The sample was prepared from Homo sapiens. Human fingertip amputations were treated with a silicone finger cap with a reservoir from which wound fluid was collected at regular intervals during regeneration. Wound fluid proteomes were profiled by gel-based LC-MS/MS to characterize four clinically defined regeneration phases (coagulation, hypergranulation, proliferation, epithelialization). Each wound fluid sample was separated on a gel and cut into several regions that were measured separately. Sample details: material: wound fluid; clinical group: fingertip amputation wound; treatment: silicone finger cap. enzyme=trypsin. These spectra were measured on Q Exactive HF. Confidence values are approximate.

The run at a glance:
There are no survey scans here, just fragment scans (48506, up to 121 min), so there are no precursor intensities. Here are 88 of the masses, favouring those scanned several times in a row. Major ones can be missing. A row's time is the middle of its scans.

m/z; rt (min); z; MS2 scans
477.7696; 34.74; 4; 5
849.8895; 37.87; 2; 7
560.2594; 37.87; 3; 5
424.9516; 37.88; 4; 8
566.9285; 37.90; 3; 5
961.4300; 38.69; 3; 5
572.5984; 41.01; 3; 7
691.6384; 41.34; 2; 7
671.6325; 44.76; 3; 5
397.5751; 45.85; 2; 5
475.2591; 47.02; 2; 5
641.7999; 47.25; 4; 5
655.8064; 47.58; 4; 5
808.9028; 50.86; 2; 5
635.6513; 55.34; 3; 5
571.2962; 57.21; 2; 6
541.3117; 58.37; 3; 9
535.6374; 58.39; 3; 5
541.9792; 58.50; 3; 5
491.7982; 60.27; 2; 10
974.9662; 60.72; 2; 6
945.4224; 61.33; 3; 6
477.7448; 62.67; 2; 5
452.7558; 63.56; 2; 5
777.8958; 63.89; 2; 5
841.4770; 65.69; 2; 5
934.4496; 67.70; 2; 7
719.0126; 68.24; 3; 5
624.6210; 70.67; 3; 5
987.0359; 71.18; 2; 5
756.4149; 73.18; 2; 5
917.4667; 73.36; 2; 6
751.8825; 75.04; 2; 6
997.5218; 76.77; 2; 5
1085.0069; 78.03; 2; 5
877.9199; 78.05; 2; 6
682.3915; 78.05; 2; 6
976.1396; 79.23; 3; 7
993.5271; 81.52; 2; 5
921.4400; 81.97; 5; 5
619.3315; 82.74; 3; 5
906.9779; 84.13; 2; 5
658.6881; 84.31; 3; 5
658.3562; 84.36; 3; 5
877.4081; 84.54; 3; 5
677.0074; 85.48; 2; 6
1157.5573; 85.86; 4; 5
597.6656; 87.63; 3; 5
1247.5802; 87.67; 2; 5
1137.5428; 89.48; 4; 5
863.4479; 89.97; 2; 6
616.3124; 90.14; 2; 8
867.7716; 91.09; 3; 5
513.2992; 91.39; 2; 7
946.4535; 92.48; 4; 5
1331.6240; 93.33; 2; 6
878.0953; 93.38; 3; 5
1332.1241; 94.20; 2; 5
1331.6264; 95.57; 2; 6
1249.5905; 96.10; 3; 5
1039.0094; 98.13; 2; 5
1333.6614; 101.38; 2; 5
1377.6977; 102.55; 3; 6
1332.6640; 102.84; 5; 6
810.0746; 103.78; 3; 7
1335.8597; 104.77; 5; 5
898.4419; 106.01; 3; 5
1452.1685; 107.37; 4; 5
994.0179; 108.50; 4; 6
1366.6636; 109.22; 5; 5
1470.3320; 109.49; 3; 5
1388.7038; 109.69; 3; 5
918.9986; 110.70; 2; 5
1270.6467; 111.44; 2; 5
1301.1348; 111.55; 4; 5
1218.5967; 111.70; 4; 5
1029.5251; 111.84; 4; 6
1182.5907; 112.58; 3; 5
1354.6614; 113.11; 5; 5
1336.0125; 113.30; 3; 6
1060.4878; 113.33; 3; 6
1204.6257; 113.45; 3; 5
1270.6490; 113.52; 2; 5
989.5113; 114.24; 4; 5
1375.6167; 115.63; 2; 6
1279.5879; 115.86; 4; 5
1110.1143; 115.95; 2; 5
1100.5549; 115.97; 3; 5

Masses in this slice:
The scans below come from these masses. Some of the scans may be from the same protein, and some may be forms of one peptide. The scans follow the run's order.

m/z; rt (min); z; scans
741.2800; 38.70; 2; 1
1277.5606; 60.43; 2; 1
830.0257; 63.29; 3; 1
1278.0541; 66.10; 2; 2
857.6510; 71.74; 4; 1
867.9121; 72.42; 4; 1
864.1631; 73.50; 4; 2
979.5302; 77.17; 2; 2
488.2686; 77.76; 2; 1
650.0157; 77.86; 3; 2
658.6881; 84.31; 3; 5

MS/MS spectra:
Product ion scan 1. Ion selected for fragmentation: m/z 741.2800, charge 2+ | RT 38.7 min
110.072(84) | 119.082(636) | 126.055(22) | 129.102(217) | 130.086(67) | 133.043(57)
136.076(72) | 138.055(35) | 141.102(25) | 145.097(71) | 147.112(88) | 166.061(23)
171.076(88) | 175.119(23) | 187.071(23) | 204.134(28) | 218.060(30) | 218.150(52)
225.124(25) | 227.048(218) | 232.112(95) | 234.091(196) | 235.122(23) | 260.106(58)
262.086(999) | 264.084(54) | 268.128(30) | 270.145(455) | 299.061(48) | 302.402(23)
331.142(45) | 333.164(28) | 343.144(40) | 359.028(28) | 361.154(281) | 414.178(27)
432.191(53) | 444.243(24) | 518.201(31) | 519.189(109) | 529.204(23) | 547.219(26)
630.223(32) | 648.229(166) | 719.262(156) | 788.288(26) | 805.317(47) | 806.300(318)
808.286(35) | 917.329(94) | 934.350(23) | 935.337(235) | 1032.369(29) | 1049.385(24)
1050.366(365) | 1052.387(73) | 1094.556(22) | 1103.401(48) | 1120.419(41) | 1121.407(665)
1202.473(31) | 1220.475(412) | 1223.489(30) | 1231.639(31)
Fragment matches:
m/z 147.112: y1 +K
m/z 519.189: y4 +N(-17.03)C(+57.02)D
m/z 648.229: y5 +E
m/z 719.262: y6 +A
m/z 806.300: y7 +S
m/z 935.337: y8 +E
m/z 1050.366: y9 +D
m/z 1121.407: y10 +A
m/z 1220.475: y11 +V
m/z 262.086: b2 +TC(+57.02)
m/z 361.154: b3 +V
m/z 432.191: b4 +A
m/z 547.219: b5 +D
m/z 129.102: y1-H2O
m/z 130.086: y1-NH3
m/z 630.223: y5-H2O
m/z 788.288: y7-H2O
m/z 917.329: y8-H2O
m/z 1032.369: y9-H2O
m/z 1103.401: y10-H2O
m/z 1202.473: y11-H2O
m/z 343.144: b3-H2O
m/z 414.178: b4-H2O
m/z 529.204: b5-H2O
m/z 234.091: a2
m/z 333.164: a3
m/z 187.071: internal AD
m/z 232.112: internal C(+57.02)V-CO
m/z 260.106: internal C(+57.02)V
m/z 331.142: internal C(+57.02)VA
m/z 133.043: C(cam) immonium
Candidate sequences:
- TC(+57.02)VADESAEN(-17.03)C(+57.02)DK, 70%
- something unlisted, 30%

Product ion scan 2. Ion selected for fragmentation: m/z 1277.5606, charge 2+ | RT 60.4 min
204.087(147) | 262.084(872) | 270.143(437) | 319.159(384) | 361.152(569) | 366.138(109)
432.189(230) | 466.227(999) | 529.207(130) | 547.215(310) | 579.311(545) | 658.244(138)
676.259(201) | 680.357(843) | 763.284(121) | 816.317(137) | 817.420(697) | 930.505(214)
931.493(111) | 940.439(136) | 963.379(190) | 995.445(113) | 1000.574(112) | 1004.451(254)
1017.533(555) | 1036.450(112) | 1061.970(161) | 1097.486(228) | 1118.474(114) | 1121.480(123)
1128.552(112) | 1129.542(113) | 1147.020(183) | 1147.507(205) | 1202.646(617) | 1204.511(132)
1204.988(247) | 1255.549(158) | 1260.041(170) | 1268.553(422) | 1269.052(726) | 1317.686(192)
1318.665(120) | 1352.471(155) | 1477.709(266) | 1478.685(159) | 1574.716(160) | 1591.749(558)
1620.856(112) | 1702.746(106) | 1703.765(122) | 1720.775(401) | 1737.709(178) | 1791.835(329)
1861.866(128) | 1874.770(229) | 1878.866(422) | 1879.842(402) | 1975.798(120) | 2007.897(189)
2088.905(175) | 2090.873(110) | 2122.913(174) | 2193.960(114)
Fragment matches:
m/z 319.159: y3 +GDK
m/z 466.227: y4 +F
m/z 579.311: y5 +L
m/z 680.357: y6 +T
m/z 817.420: y7 +H
m/z 930.505: y8 +L
m/z 1017.533: y9 +S
m/z 1202.646: y10 +K(+57.02)
m/z 1317.686: y11 +D
m/z 1477.709: y12 +C(+57.02)
m/z 1591.749: y13 +N
m/z 1720.775: y14 +E
m/z 1791.835: y15 +A
m/z 1878.866: y16 +S
m/z 2007.897: y17 +E
m/z 1004.451: y17 2+
m/z 2122.913: y18 +D
m/z 1061.970: y18 2+
m/z 2193.960: y19 +A
m/z 1097.486: y19 2+
m/z 1147.020: y20 2+ +V
m/z 262.084: b2 +TC(+57.02)
m/z 361.152: b3 +V
m/z 432.189: b4 +A
m/z 547.215: b5 +D
m/z 676.259: b6 +E
m/z 763.284: b7 +S
m/z 963.379: b9 +AE
m/z 1352.471: b12 +NC(+57.02)D
m/z 1737.709: b15 +K(+57.02)SL
m/z 1874.770: b16 +H
m/z 1975.798: b17 +T
m/z 2088.905: b18 +L
m/z 1118.474: b19 2+ +F
m/z 1204.511: b21 2+ +GD
m/z 1574.716: y13-NH3
m/z 1703.765: y14-NH3
m/z 995.445: y17-H2O 2+
m/z 529.207: b5-H2O
m/z 658.244: b6-H2O
m/z 816.317: b8-H2O
m/z 1036.450: b18-NH3 2+
m/z 1268.553: precursor-H2O 2+
m/z 1269.052: precursor-NH3 2+
Candidate sequences:
- TC(+57.02)VADESAENC(+57.02)DK(+57.02)SLHTLFGDK, 90%

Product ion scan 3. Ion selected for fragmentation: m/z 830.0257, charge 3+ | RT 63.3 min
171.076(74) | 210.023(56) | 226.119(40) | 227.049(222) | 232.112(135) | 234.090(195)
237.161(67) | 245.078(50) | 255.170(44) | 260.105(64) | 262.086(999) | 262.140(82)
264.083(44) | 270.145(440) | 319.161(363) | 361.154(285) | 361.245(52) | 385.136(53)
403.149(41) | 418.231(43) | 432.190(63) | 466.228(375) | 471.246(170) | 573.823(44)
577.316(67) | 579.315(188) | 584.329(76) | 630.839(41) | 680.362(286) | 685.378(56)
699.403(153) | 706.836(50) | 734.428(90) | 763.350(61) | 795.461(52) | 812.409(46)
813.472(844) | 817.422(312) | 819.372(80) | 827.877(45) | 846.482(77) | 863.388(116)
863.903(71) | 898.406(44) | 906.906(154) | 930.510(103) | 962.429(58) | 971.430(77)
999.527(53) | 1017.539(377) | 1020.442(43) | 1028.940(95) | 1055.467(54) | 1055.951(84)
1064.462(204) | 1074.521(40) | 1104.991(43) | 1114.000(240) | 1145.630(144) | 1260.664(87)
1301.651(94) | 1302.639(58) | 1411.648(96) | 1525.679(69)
Relative to scan 2, this peptide measures about 66.05 Da lighter. Shared peaks include that scan's b4, y3, y4, y5, y6, y7, y8 and y9. Moved by the same mass, divided by the ion's charge: scan 2's y12 to 1411.648, y13 to 1525.679, y17 2+ to 971.430, y18 2+ to 1028.940, y19 2+ to 1064.462.
Fragment matches:
m/z 262.140: y2 +DK
m/z 319.161: y3 +G
m/z 466.228: y4 +F
m/z 579.315: y5 +L
m/z 680.362: y6 +T
m/z 817.422: y7 +H
m/z 930.510: y8 +L
m/z 1017.539: y9 +S
m/z 1145.630: y10 +K
m/z 1260.664: y11 +D
m/z 630.839: y11 2+
m/z 1411.648: y12 +C(+47.98)
m/z 1525.679: y13 +N
m/z 763.350: y13 2+
m/z 827.877: y14 2+ +E
m/z 863.388: y15 2+ +A
m/z 906.906: y16 2+ +S
m/z 971.430: y17 2+ +E
m/z 1028.940: y18 2+ +D
m/z 1064.462: y19 2+ +A
m/z 1114.000: y20 2+ +V
m/z 262.086: b2 +TC(+57.02)
m/z 361.154: b3 +V
m/z 432.190: b4 +A
m/z 999.527: y9-H2O
m/z 819.372: y14-NH3 2+
m/z 898.406: y16-NH3 2+
m/z 962.429: y17-H2O 2+
m/z 1020.442: y18-NH3 2+
m/z 1055.467: y19-H2O 2+
m/z 1055.951: y19-NH3 2+
m/z 1104.991: y20-H2O 2+
m/z 234.090: a2
m/z 232.112: internal C(+57.02)V-CO
m/z 245.078: internal DE
m/z 260.105: internal C(+57.02)V
m/z 403.149: internal ADES
Candidate sequences:
- TC(+57.02)VADESAENC(+47.98)DKSLHTLFGDK, 90%

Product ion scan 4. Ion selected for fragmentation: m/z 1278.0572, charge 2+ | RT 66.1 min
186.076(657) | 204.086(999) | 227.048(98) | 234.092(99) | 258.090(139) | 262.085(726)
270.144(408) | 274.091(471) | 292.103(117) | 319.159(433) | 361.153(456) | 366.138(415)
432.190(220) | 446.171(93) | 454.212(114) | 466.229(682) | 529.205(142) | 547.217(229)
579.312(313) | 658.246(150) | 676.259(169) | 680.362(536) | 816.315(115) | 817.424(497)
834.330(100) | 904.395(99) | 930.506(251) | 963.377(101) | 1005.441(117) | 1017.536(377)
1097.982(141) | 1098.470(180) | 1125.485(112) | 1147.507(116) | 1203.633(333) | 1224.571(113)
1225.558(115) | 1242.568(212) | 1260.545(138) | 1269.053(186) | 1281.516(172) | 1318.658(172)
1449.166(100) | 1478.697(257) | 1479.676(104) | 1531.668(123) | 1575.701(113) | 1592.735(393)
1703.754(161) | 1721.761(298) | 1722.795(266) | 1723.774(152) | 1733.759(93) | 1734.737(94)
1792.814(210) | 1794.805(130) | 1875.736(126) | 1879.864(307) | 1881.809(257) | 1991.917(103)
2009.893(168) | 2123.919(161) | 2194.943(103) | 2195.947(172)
Against scan 2, the neutral mass is about 0.99 Da heavier. Recurring here: scan 2's b9, y3, y4, y5, y6, y7, y8 and y9. Shifted by that mass: that scan's b16 to 1875.736, y10 to 1203.633, y11 to 1318.658, y12 to 1478.697, y13 to 1592.735.
Fragment matches:
m/z 319.159: y3 +GDK
m/z 466.229: y4 +F
m/z 579.312: y5 +L
m/z 680.362: y6 +T
m/z 817.424: y7 +H
m/z 930.506: y8 +L
m/z 1017.536: y9 +S
m/z 1203.633: y10 +K(+58.01)
m/z 1318.658: y11 +D
m/z 1478.697: y12 +C(+57.02)
m/z 1592.735: y13 +N
m/z 1721.761: y14 +E
m/z 1792.814: y15 +A
m/z 1879.864: y16 +S
m/z 2123.919: y18 +DE
m/z 2194.943: y19 +A
m/z 1097.982: y19 2+
m/z 262.085: b2 +TC(+57.02)
m/z 361.153: b3 +V
m/z 432.190: b4 +A
m/z 547.217: b5 +D
m/z 676.259: b6 +E
m/z 834.330: b8 +SA
m/z 963.377: b9 +E
m/z 1875.736: b16
m/z 1575.701: y13-NH3
m/z 1703.754: y14-H2O
m/z 529.205: b5-H2O
m/z 658.246: b6-H2O
m/z 816.315: b8-H2O
m/z 234.092: a2
m/z 1269.053: precursor-H2O 2+
m/z 446.171: internal C(+57.02)VAD
m/z 2195.947: y19 M+1
Candidate sequences:
- TC(+57.02)VADESAENC(+57.02)DK(+58.01)SLHTLFGDK, 75%
- something unlisted, 25%

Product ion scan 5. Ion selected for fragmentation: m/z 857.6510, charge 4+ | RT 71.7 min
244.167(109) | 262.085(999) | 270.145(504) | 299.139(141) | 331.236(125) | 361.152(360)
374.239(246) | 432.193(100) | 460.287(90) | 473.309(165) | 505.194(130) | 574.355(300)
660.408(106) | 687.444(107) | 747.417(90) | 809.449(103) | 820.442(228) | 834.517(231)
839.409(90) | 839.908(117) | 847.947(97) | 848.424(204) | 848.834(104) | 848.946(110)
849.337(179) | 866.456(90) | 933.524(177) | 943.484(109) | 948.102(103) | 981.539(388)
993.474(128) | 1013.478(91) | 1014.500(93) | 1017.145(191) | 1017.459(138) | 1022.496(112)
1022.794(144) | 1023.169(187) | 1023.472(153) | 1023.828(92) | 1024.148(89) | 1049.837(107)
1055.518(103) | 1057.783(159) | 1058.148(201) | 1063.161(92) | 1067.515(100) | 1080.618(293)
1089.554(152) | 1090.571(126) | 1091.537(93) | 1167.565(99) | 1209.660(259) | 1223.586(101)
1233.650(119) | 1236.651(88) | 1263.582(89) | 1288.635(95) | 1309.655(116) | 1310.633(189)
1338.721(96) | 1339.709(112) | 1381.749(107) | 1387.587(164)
Fragment matches: -
Candidate sequences: no peptide assigned

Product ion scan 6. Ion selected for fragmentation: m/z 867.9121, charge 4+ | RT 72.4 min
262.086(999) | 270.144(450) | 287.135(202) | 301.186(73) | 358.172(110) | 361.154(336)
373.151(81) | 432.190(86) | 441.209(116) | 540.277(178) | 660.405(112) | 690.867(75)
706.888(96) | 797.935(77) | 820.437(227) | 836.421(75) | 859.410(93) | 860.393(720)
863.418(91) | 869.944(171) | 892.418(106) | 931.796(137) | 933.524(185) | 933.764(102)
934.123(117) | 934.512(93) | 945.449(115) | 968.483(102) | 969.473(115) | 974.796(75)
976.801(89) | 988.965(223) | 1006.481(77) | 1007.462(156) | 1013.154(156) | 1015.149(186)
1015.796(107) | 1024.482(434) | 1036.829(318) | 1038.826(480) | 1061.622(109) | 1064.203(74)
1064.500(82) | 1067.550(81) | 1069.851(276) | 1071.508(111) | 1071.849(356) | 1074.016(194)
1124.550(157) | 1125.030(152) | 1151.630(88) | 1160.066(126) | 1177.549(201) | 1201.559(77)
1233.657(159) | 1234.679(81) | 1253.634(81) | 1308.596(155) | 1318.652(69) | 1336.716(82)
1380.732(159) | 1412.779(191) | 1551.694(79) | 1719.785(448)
Fragment matches:
m/z 660.405: y6
m/z 820.437: y7 +C(+57.02)
m/z 933.524: y8 +L
m/z 1061.622: y9 +K
m/z 1233.657: y11 +GD
m/z 1380.732: y12 +F
m/z 690.867: y12 2+
m/z 797.935: y14 2+ +TL
m/z 1253.634: y21 2+
m/z 931.796: y24 3+ +SAE
m/z 974.796: y25 3+ +E
m/z 1013.154: y26 3+ +D
m/z 1036.829: y27 3+ +A
m/z 1069.851: y28 3+ +V
m/z 262.086: b2 +TC(+57.02)
m/z 361.154: b3 +V
m/z 432.190: b4 +A
m/z 863.418: precursor-H2O 4+
Candidate sequences:
- TC(+57.02)VADESAENC(+57.02)DKSLH(+57.02)TLFGDKLC(+57.02)TVATLR, 15%
- TC(+57.02)VADESAENC(+57.02)DK(+57.02)SLHTLFGDKLC(+57.02)TVATLR, 15%
- something unlisted, 70%
These differ only in where the modification sits.

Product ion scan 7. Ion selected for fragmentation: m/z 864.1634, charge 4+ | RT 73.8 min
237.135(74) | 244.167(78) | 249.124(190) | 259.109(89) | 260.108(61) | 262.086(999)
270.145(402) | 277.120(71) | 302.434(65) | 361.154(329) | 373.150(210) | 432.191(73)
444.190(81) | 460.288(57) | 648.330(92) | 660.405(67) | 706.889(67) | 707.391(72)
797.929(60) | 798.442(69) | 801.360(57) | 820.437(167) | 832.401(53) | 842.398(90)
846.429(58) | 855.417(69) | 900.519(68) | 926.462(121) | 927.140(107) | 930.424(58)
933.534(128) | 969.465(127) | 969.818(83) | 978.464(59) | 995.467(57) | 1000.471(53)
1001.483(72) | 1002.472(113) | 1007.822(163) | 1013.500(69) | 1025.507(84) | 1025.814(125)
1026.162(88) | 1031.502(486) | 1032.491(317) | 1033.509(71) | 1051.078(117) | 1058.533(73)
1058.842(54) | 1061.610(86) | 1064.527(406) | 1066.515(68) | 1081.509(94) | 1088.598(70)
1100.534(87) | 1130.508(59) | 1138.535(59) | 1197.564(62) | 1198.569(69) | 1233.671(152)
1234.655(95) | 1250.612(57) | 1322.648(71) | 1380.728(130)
Fragment matches:
m/z 460.288: y4
m/z 660.405: y6 +TV
m/z 820.437: y7 +C(+57.02)
m/z 1061.610: y9 +KL
m/z 1233.671: y11 +GD
m/z 1380.728: y12 +F
m/z 797.929: y14 2+ +TL
m/z 969.818: y25 3+
m/z 262.086: b2 +TC(+57.02)
m/z 361.154: b3 +V
m/z 432.191: b4 +A
m/z 1130.508: b20-H2O 2+
Candidate sequences:
- TC(+57.02)VADESAENC(+57.02)DK(+42.05)SLHTLFGDKLC(+57.02)TVATLR, 30%
- something unlisted, 70%

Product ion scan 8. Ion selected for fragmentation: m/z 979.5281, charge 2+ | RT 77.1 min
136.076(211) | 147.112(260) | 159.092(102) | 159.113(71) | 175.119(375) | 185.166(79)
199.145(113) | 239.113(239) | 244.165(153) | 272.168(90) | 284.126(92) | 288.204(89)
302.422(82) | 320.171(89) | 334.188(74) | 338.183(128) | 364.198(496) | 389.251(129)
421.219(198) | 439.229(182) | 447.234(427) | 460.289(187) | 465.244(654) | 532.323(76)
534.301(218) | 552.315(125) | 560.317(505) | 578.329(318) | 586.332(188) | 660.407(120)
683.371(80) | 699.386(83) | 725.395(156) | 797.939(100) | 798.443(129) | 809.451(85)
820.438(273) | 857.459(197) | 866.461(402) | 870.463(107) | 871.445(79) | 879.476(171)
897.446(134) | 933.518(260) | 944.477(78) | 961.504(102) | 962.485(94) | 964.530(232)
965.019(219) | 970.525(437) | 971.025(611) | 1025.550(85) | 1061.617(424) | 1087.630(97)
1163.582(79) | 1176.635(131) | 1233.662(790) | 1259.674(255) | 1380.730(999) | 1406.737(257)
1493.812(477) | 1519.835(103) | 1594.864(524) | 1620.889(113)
Fragment matches:
m/z 175.119: y1 +R
m/z 288.204: y2 +L
m/z 389.251: y3 +T
m/z 460.289: y4 +A
m/z 660.407: y6 +TV
m/z 820.438: y7 +C(+57.02)
m/z 933.518: y8 +L
m/z 1061.617: y9 +K
m/z 1176.635: y10 +D
m/z 1233.662: y11 +G
m/z 1380.730: y12 +F
m/z 1493.812: y13 +L
m/z 1594.864: y14 +T
m/z 797.939: y14 2+
m/z 866.461: y15 2+ +H
m/z 364.198: b3 +(+26.02)-SLH
m/z 465.244: b4 +T
m/z 578.329: b5 +L
m/z 725.395: b6 +F
m/z 897.446: b8 +GD
m/z 1025.550: b9 +K
m/z 857.459: y15-H2O 2+
m/z 447.234: b4-H2O
m/z 560.317: b5-H2O
m/z 199.145: a2
m/z 970.525: precursor-H2O 2+
m/z 971.025: precursor-NH3 2+
m/z 239.113: internal HT
m/z 798.443: y14 2+ M+1
Candidate sequences:
- (+26.02)-SLHTLFGDKLC(+57.02)TVATLR, 90%

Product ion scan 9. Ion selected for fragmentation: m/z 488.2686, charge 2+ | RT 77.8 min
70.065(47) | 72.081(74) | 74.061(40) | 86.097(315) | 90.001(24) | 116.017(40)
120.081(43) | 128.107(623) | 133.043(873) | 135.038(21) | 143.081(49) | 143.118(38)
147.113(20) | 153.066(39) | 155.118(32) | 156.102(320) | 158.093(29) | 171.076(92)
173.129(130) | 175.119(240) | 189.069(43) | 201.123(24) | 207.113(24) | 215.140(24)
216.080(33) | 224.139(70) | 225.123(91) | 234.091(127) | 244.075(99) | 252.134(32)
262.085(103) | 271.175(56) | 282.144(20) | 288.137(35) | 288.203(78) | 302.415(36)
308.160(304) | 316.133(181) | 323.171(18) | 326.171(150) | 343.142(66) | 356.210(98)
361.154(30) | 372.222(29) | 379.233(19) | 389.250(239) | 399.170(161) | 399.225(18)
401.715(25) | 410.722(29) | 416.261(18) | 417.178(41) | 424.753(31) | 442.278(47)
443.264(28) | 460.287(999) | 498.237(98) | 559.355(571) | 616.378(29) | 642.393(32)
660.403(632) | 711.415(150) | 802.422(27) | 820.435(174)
Against scan 8, this peptide measures about 982.52 Da lighter. Recurring here: scan 8's y1, y2, y3, y4, y6 and y7.
Fragment matches:
m/z 175.119: y1 +R
m/z 288.203: y2 +L
m/z 389.250: y3 +T
m/z 460.287: y4 +A
m/z 559.355: y5 +V
m/z 660.403: y6 +T
m/z 820.435: y7 +C(+57.02)
m/z 410.722: y7 2+
m/z 156.102: b1 +(+42.01)-L
m/z 316.133: b2 +C(+57.02)
m/z 417.178: b3 +T
m/z 158.093: y1-NH3
m/z 271.175: y2-NH3
m/z 372.222: y3-NH3
m/z 442.278: y4-H2O
m/z 443.264: y4-NH3
m/z 642.393: y6-H2O
m/z 802.422: y7-H2O
m/z 401.715: y7-H2O 2+
m/z 399.170: b3-H2O
m/z 498.237: b4-H2O
m/z 128.107: a1
m/z 288.137: a2
m/z 173.129: internal TV-CO
m/z 201.123: internal TV
m/z 215.140: internal TL
m/z 234.091: internal C(+57.02)T-CO
m/z 244.075: internal C(+57.02)T-H2O
m/z 262.085: internal C(+57.02)T
m/z 343.142: internal C(+57.02)TV-H2O
m/z 361.154: internal C(+57.02)TV
m/z 72.081: V immonium
m/z 74.061: T immonium
m/z 86.097: L/I immonium
m/z 133.043: C(cam) immonium
Candidate sequences:
- (+42.01)-LC(+57.02)TVATLR, 90%

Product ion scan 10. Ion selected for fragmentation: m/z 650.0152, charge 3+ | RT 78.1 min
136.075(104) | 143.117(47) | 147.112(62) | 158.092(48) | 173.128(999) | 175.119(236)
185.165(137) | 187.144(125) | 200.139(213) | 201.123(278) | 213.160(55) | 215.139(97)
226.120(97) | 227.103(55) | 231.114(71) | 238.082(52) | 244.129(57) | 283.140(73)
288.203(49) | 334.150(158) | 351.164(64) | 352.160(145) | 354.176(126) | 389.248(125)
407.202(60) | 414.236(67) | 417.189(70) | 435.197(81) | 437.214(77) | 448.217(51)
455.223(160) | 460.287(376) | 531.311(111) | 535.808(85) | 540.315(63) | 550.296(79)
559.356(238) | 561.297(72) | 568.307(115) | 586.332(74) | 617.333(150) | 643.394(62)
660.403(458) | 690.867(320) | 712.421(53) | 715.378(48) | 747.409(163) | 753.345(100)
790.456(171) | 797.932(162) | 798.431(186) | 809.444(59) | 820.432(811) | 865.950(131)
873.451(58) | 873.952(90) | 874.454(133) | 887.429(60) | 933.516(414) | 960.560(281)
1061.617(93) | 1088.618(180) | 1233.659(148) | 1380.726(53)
Against scan 8, the neutral mass is about 10.02 Da lighter. Shared peaks include that scan's y4, y6, y7, y8, y9, y11, y12 and y14 2+. Moved by the same mass: that scan's b3 to 354.176, b4 to 455.223, b5 to 568.307, b6 to 715.378, b8 to 887.429.
Fragment matches:
m/z 175.119: y1 +R
m/z 288.203: y2 +L
m/z 389.248: y3 +T
m/z 460.287: y4 +A
m/z 559.356: y5 +V
m/z 660.403: y6 +T
m/z 820.432: y7 +C(+57.02)
m/z 933.516: y8 +L
m/z 1061.617: y9 +K
m/z 531.311: y9 2+
m/z 1233.659: y11 +GD
m/z 617.333: y11 2+
m/z 1380.726: y12 +F
m/z 690.867: y12 2+
m/z 747.409: y13 2+ +L
m/z 797.932: y14 2+ +T
m/z 874.454: y15 2+ +H(+15.99)
m/z 201.123: b2 +SL
m/z 354.176: b3 +H(+15.99)
m/z 455.223: b4 +T
m/z 568.307: b5 +L
m/z 715.378: b6 +F
m/z 887.429: b8 +GD
m/z 158.092: y1-NH3
m/z 865.950: y15-NH3 2+
m/z 437.214: b4-H2O
m/z 550.296: b5-H2O
m/z 173.128: a2
m/z 540.315: a5
m/z 187.144: internal TL-CO
m/z 215.139: internal TL
m/z 244.129: internal DK
m/z 414.236: internal GDKL
m/z 448.217: internal FGDK
m/z 798.431: y14 2+ M+1
Candidate sequences:
- SLH(+15.99)TLFGDKLC(+57.02)TVATLR, 90%

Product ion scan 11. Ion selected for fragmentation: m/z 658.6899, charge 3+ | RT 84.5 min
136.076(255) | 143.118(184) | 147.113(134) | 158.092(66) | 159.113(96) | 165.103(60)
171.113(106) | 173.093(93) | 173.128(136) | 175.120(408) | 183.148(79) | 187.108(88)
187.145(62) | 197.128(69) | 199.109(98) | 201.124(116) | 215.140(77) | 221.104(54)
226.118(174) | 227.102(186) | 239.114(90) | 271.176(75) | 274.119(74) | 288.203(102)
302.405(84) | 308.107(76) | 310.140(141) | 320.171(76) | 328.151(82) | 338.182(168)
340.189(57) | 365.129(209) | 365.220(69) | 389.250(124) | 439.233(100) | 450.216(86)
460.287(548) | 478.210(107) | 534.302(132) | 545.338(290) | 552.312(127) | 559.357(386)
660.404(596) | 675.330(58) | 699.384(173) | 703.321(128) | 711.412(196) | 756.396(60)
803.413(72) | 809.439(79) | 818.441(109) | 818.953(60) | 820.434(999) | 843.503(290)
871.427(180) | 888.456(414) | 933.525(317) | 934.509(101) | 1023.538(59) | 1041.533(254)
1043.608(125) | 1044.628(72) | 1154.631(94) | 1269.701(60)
Relative to scan 9, the neutral mass is about 998.53 Da heavier. The peaks in common include scan 9's y1, y2, y3, y4, y5, y6 and y7. Shifted by that mass: that scan's b1 to 1154.631 (b10 here).
Fragment matches:
m/z 175.120: y1 +R
m/z 288.203: y2 +L
m/z 389.250: y3 +T
m/z 460.287: y4 +A
m/z 559.357: y5 +V
m/z 660.404: y6 +T
m/z 820.434: y7 +C(+57.02)
m/z 933.525: y8 +L
m/z 818.953: y14 2+
m/z 201.124: b2 +SL
m/z 338.182: b3 +H
m/z 439.233: b4 +T
m/z 552.312: b5 +L
m/z 699.384: b6 +F
m/z 756.396: b7 +G
m/z 871.427: b8 +D
m/z 1041.533: b9 +K(+42.01)
m/z 1154.631: b10 +L
m/z 158.092: y1-NH3
m/z 271.176: y2-NH3
m/z 803.413: y7-NH3
m/z 320.171: b3-H2O
m/z 534.302: b5-H2O
m/z 1023.538: b9-H2O
m/z 173.128: a2
m/z 171.113: internal VA
m/z 173.093: internal AT
m/z 187.145: internal TL-CO
m/z 197.128: internal TL-H2O
m/z 215.140: internal TL
m/z 221.104: internal HT-H2O
m/z 239.114: internal HT
m/z 143.118: K(ac) immonium
Candidate sequences:
- SLHTLFGDK(+42.01)LC(+57.02)TVATLR, 90%

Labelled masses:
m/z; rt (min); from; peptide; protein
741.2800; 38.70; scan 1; TC(+57.02)VADESAEN(-17.03)C(+57.02)DK (uncertain); ALB, if the peptide is right
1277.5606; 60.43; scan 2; TC(+57.02)VADESAENC(+57.02)DK(+57.02)SLHTLFGDK; ALB
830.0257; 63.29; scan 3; TC(+57.02)VADESAENC(+47.98)DKSLHTLFGDK; ALB
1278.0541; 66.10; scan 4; TC(+57.02)VADESAENC(+57.02)DK(+58.01)SLHTLFGDK (uncertain); ALB, if the peptide is right
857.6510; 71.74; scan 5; unlabelled; -
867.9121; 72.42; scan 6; TC(+57.02)VADESAENC(+57.02)DKSLH(+57.02)TLFGDKLC(+57.02)TVATLR (only a guess); ALB, if the peptide is right
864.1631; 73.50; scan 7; TC(+57.02)VADESAENC(+57.02)DK(+42.05)SLHTLFGDKLC(+57.02)TVATLR (only a guess); ALB, if the peptide is right
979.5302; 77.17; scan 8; (+26.02)-SLHTLFGDKLC(+57.02)TVATLR; ALB
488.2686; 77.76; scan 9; (+42.01)-LC(+57.02)TVATLR; ALB
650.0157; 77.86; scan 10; SLH(+15.99)TLFGDKLC(+57.02)TVATLR; ALB
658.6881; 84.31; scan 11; SLHTLFGDK(+42.01)LC(+57.02)TVATLR; ALB

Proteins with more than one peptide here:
- Scans 2, 3, 8, 9, 10 and 11: 3 peptides of Albumin (ALB, P02768). These scans cover residues 76-105 of its 609 residues. Scans 1, 4, 6 and 7 may belong here too.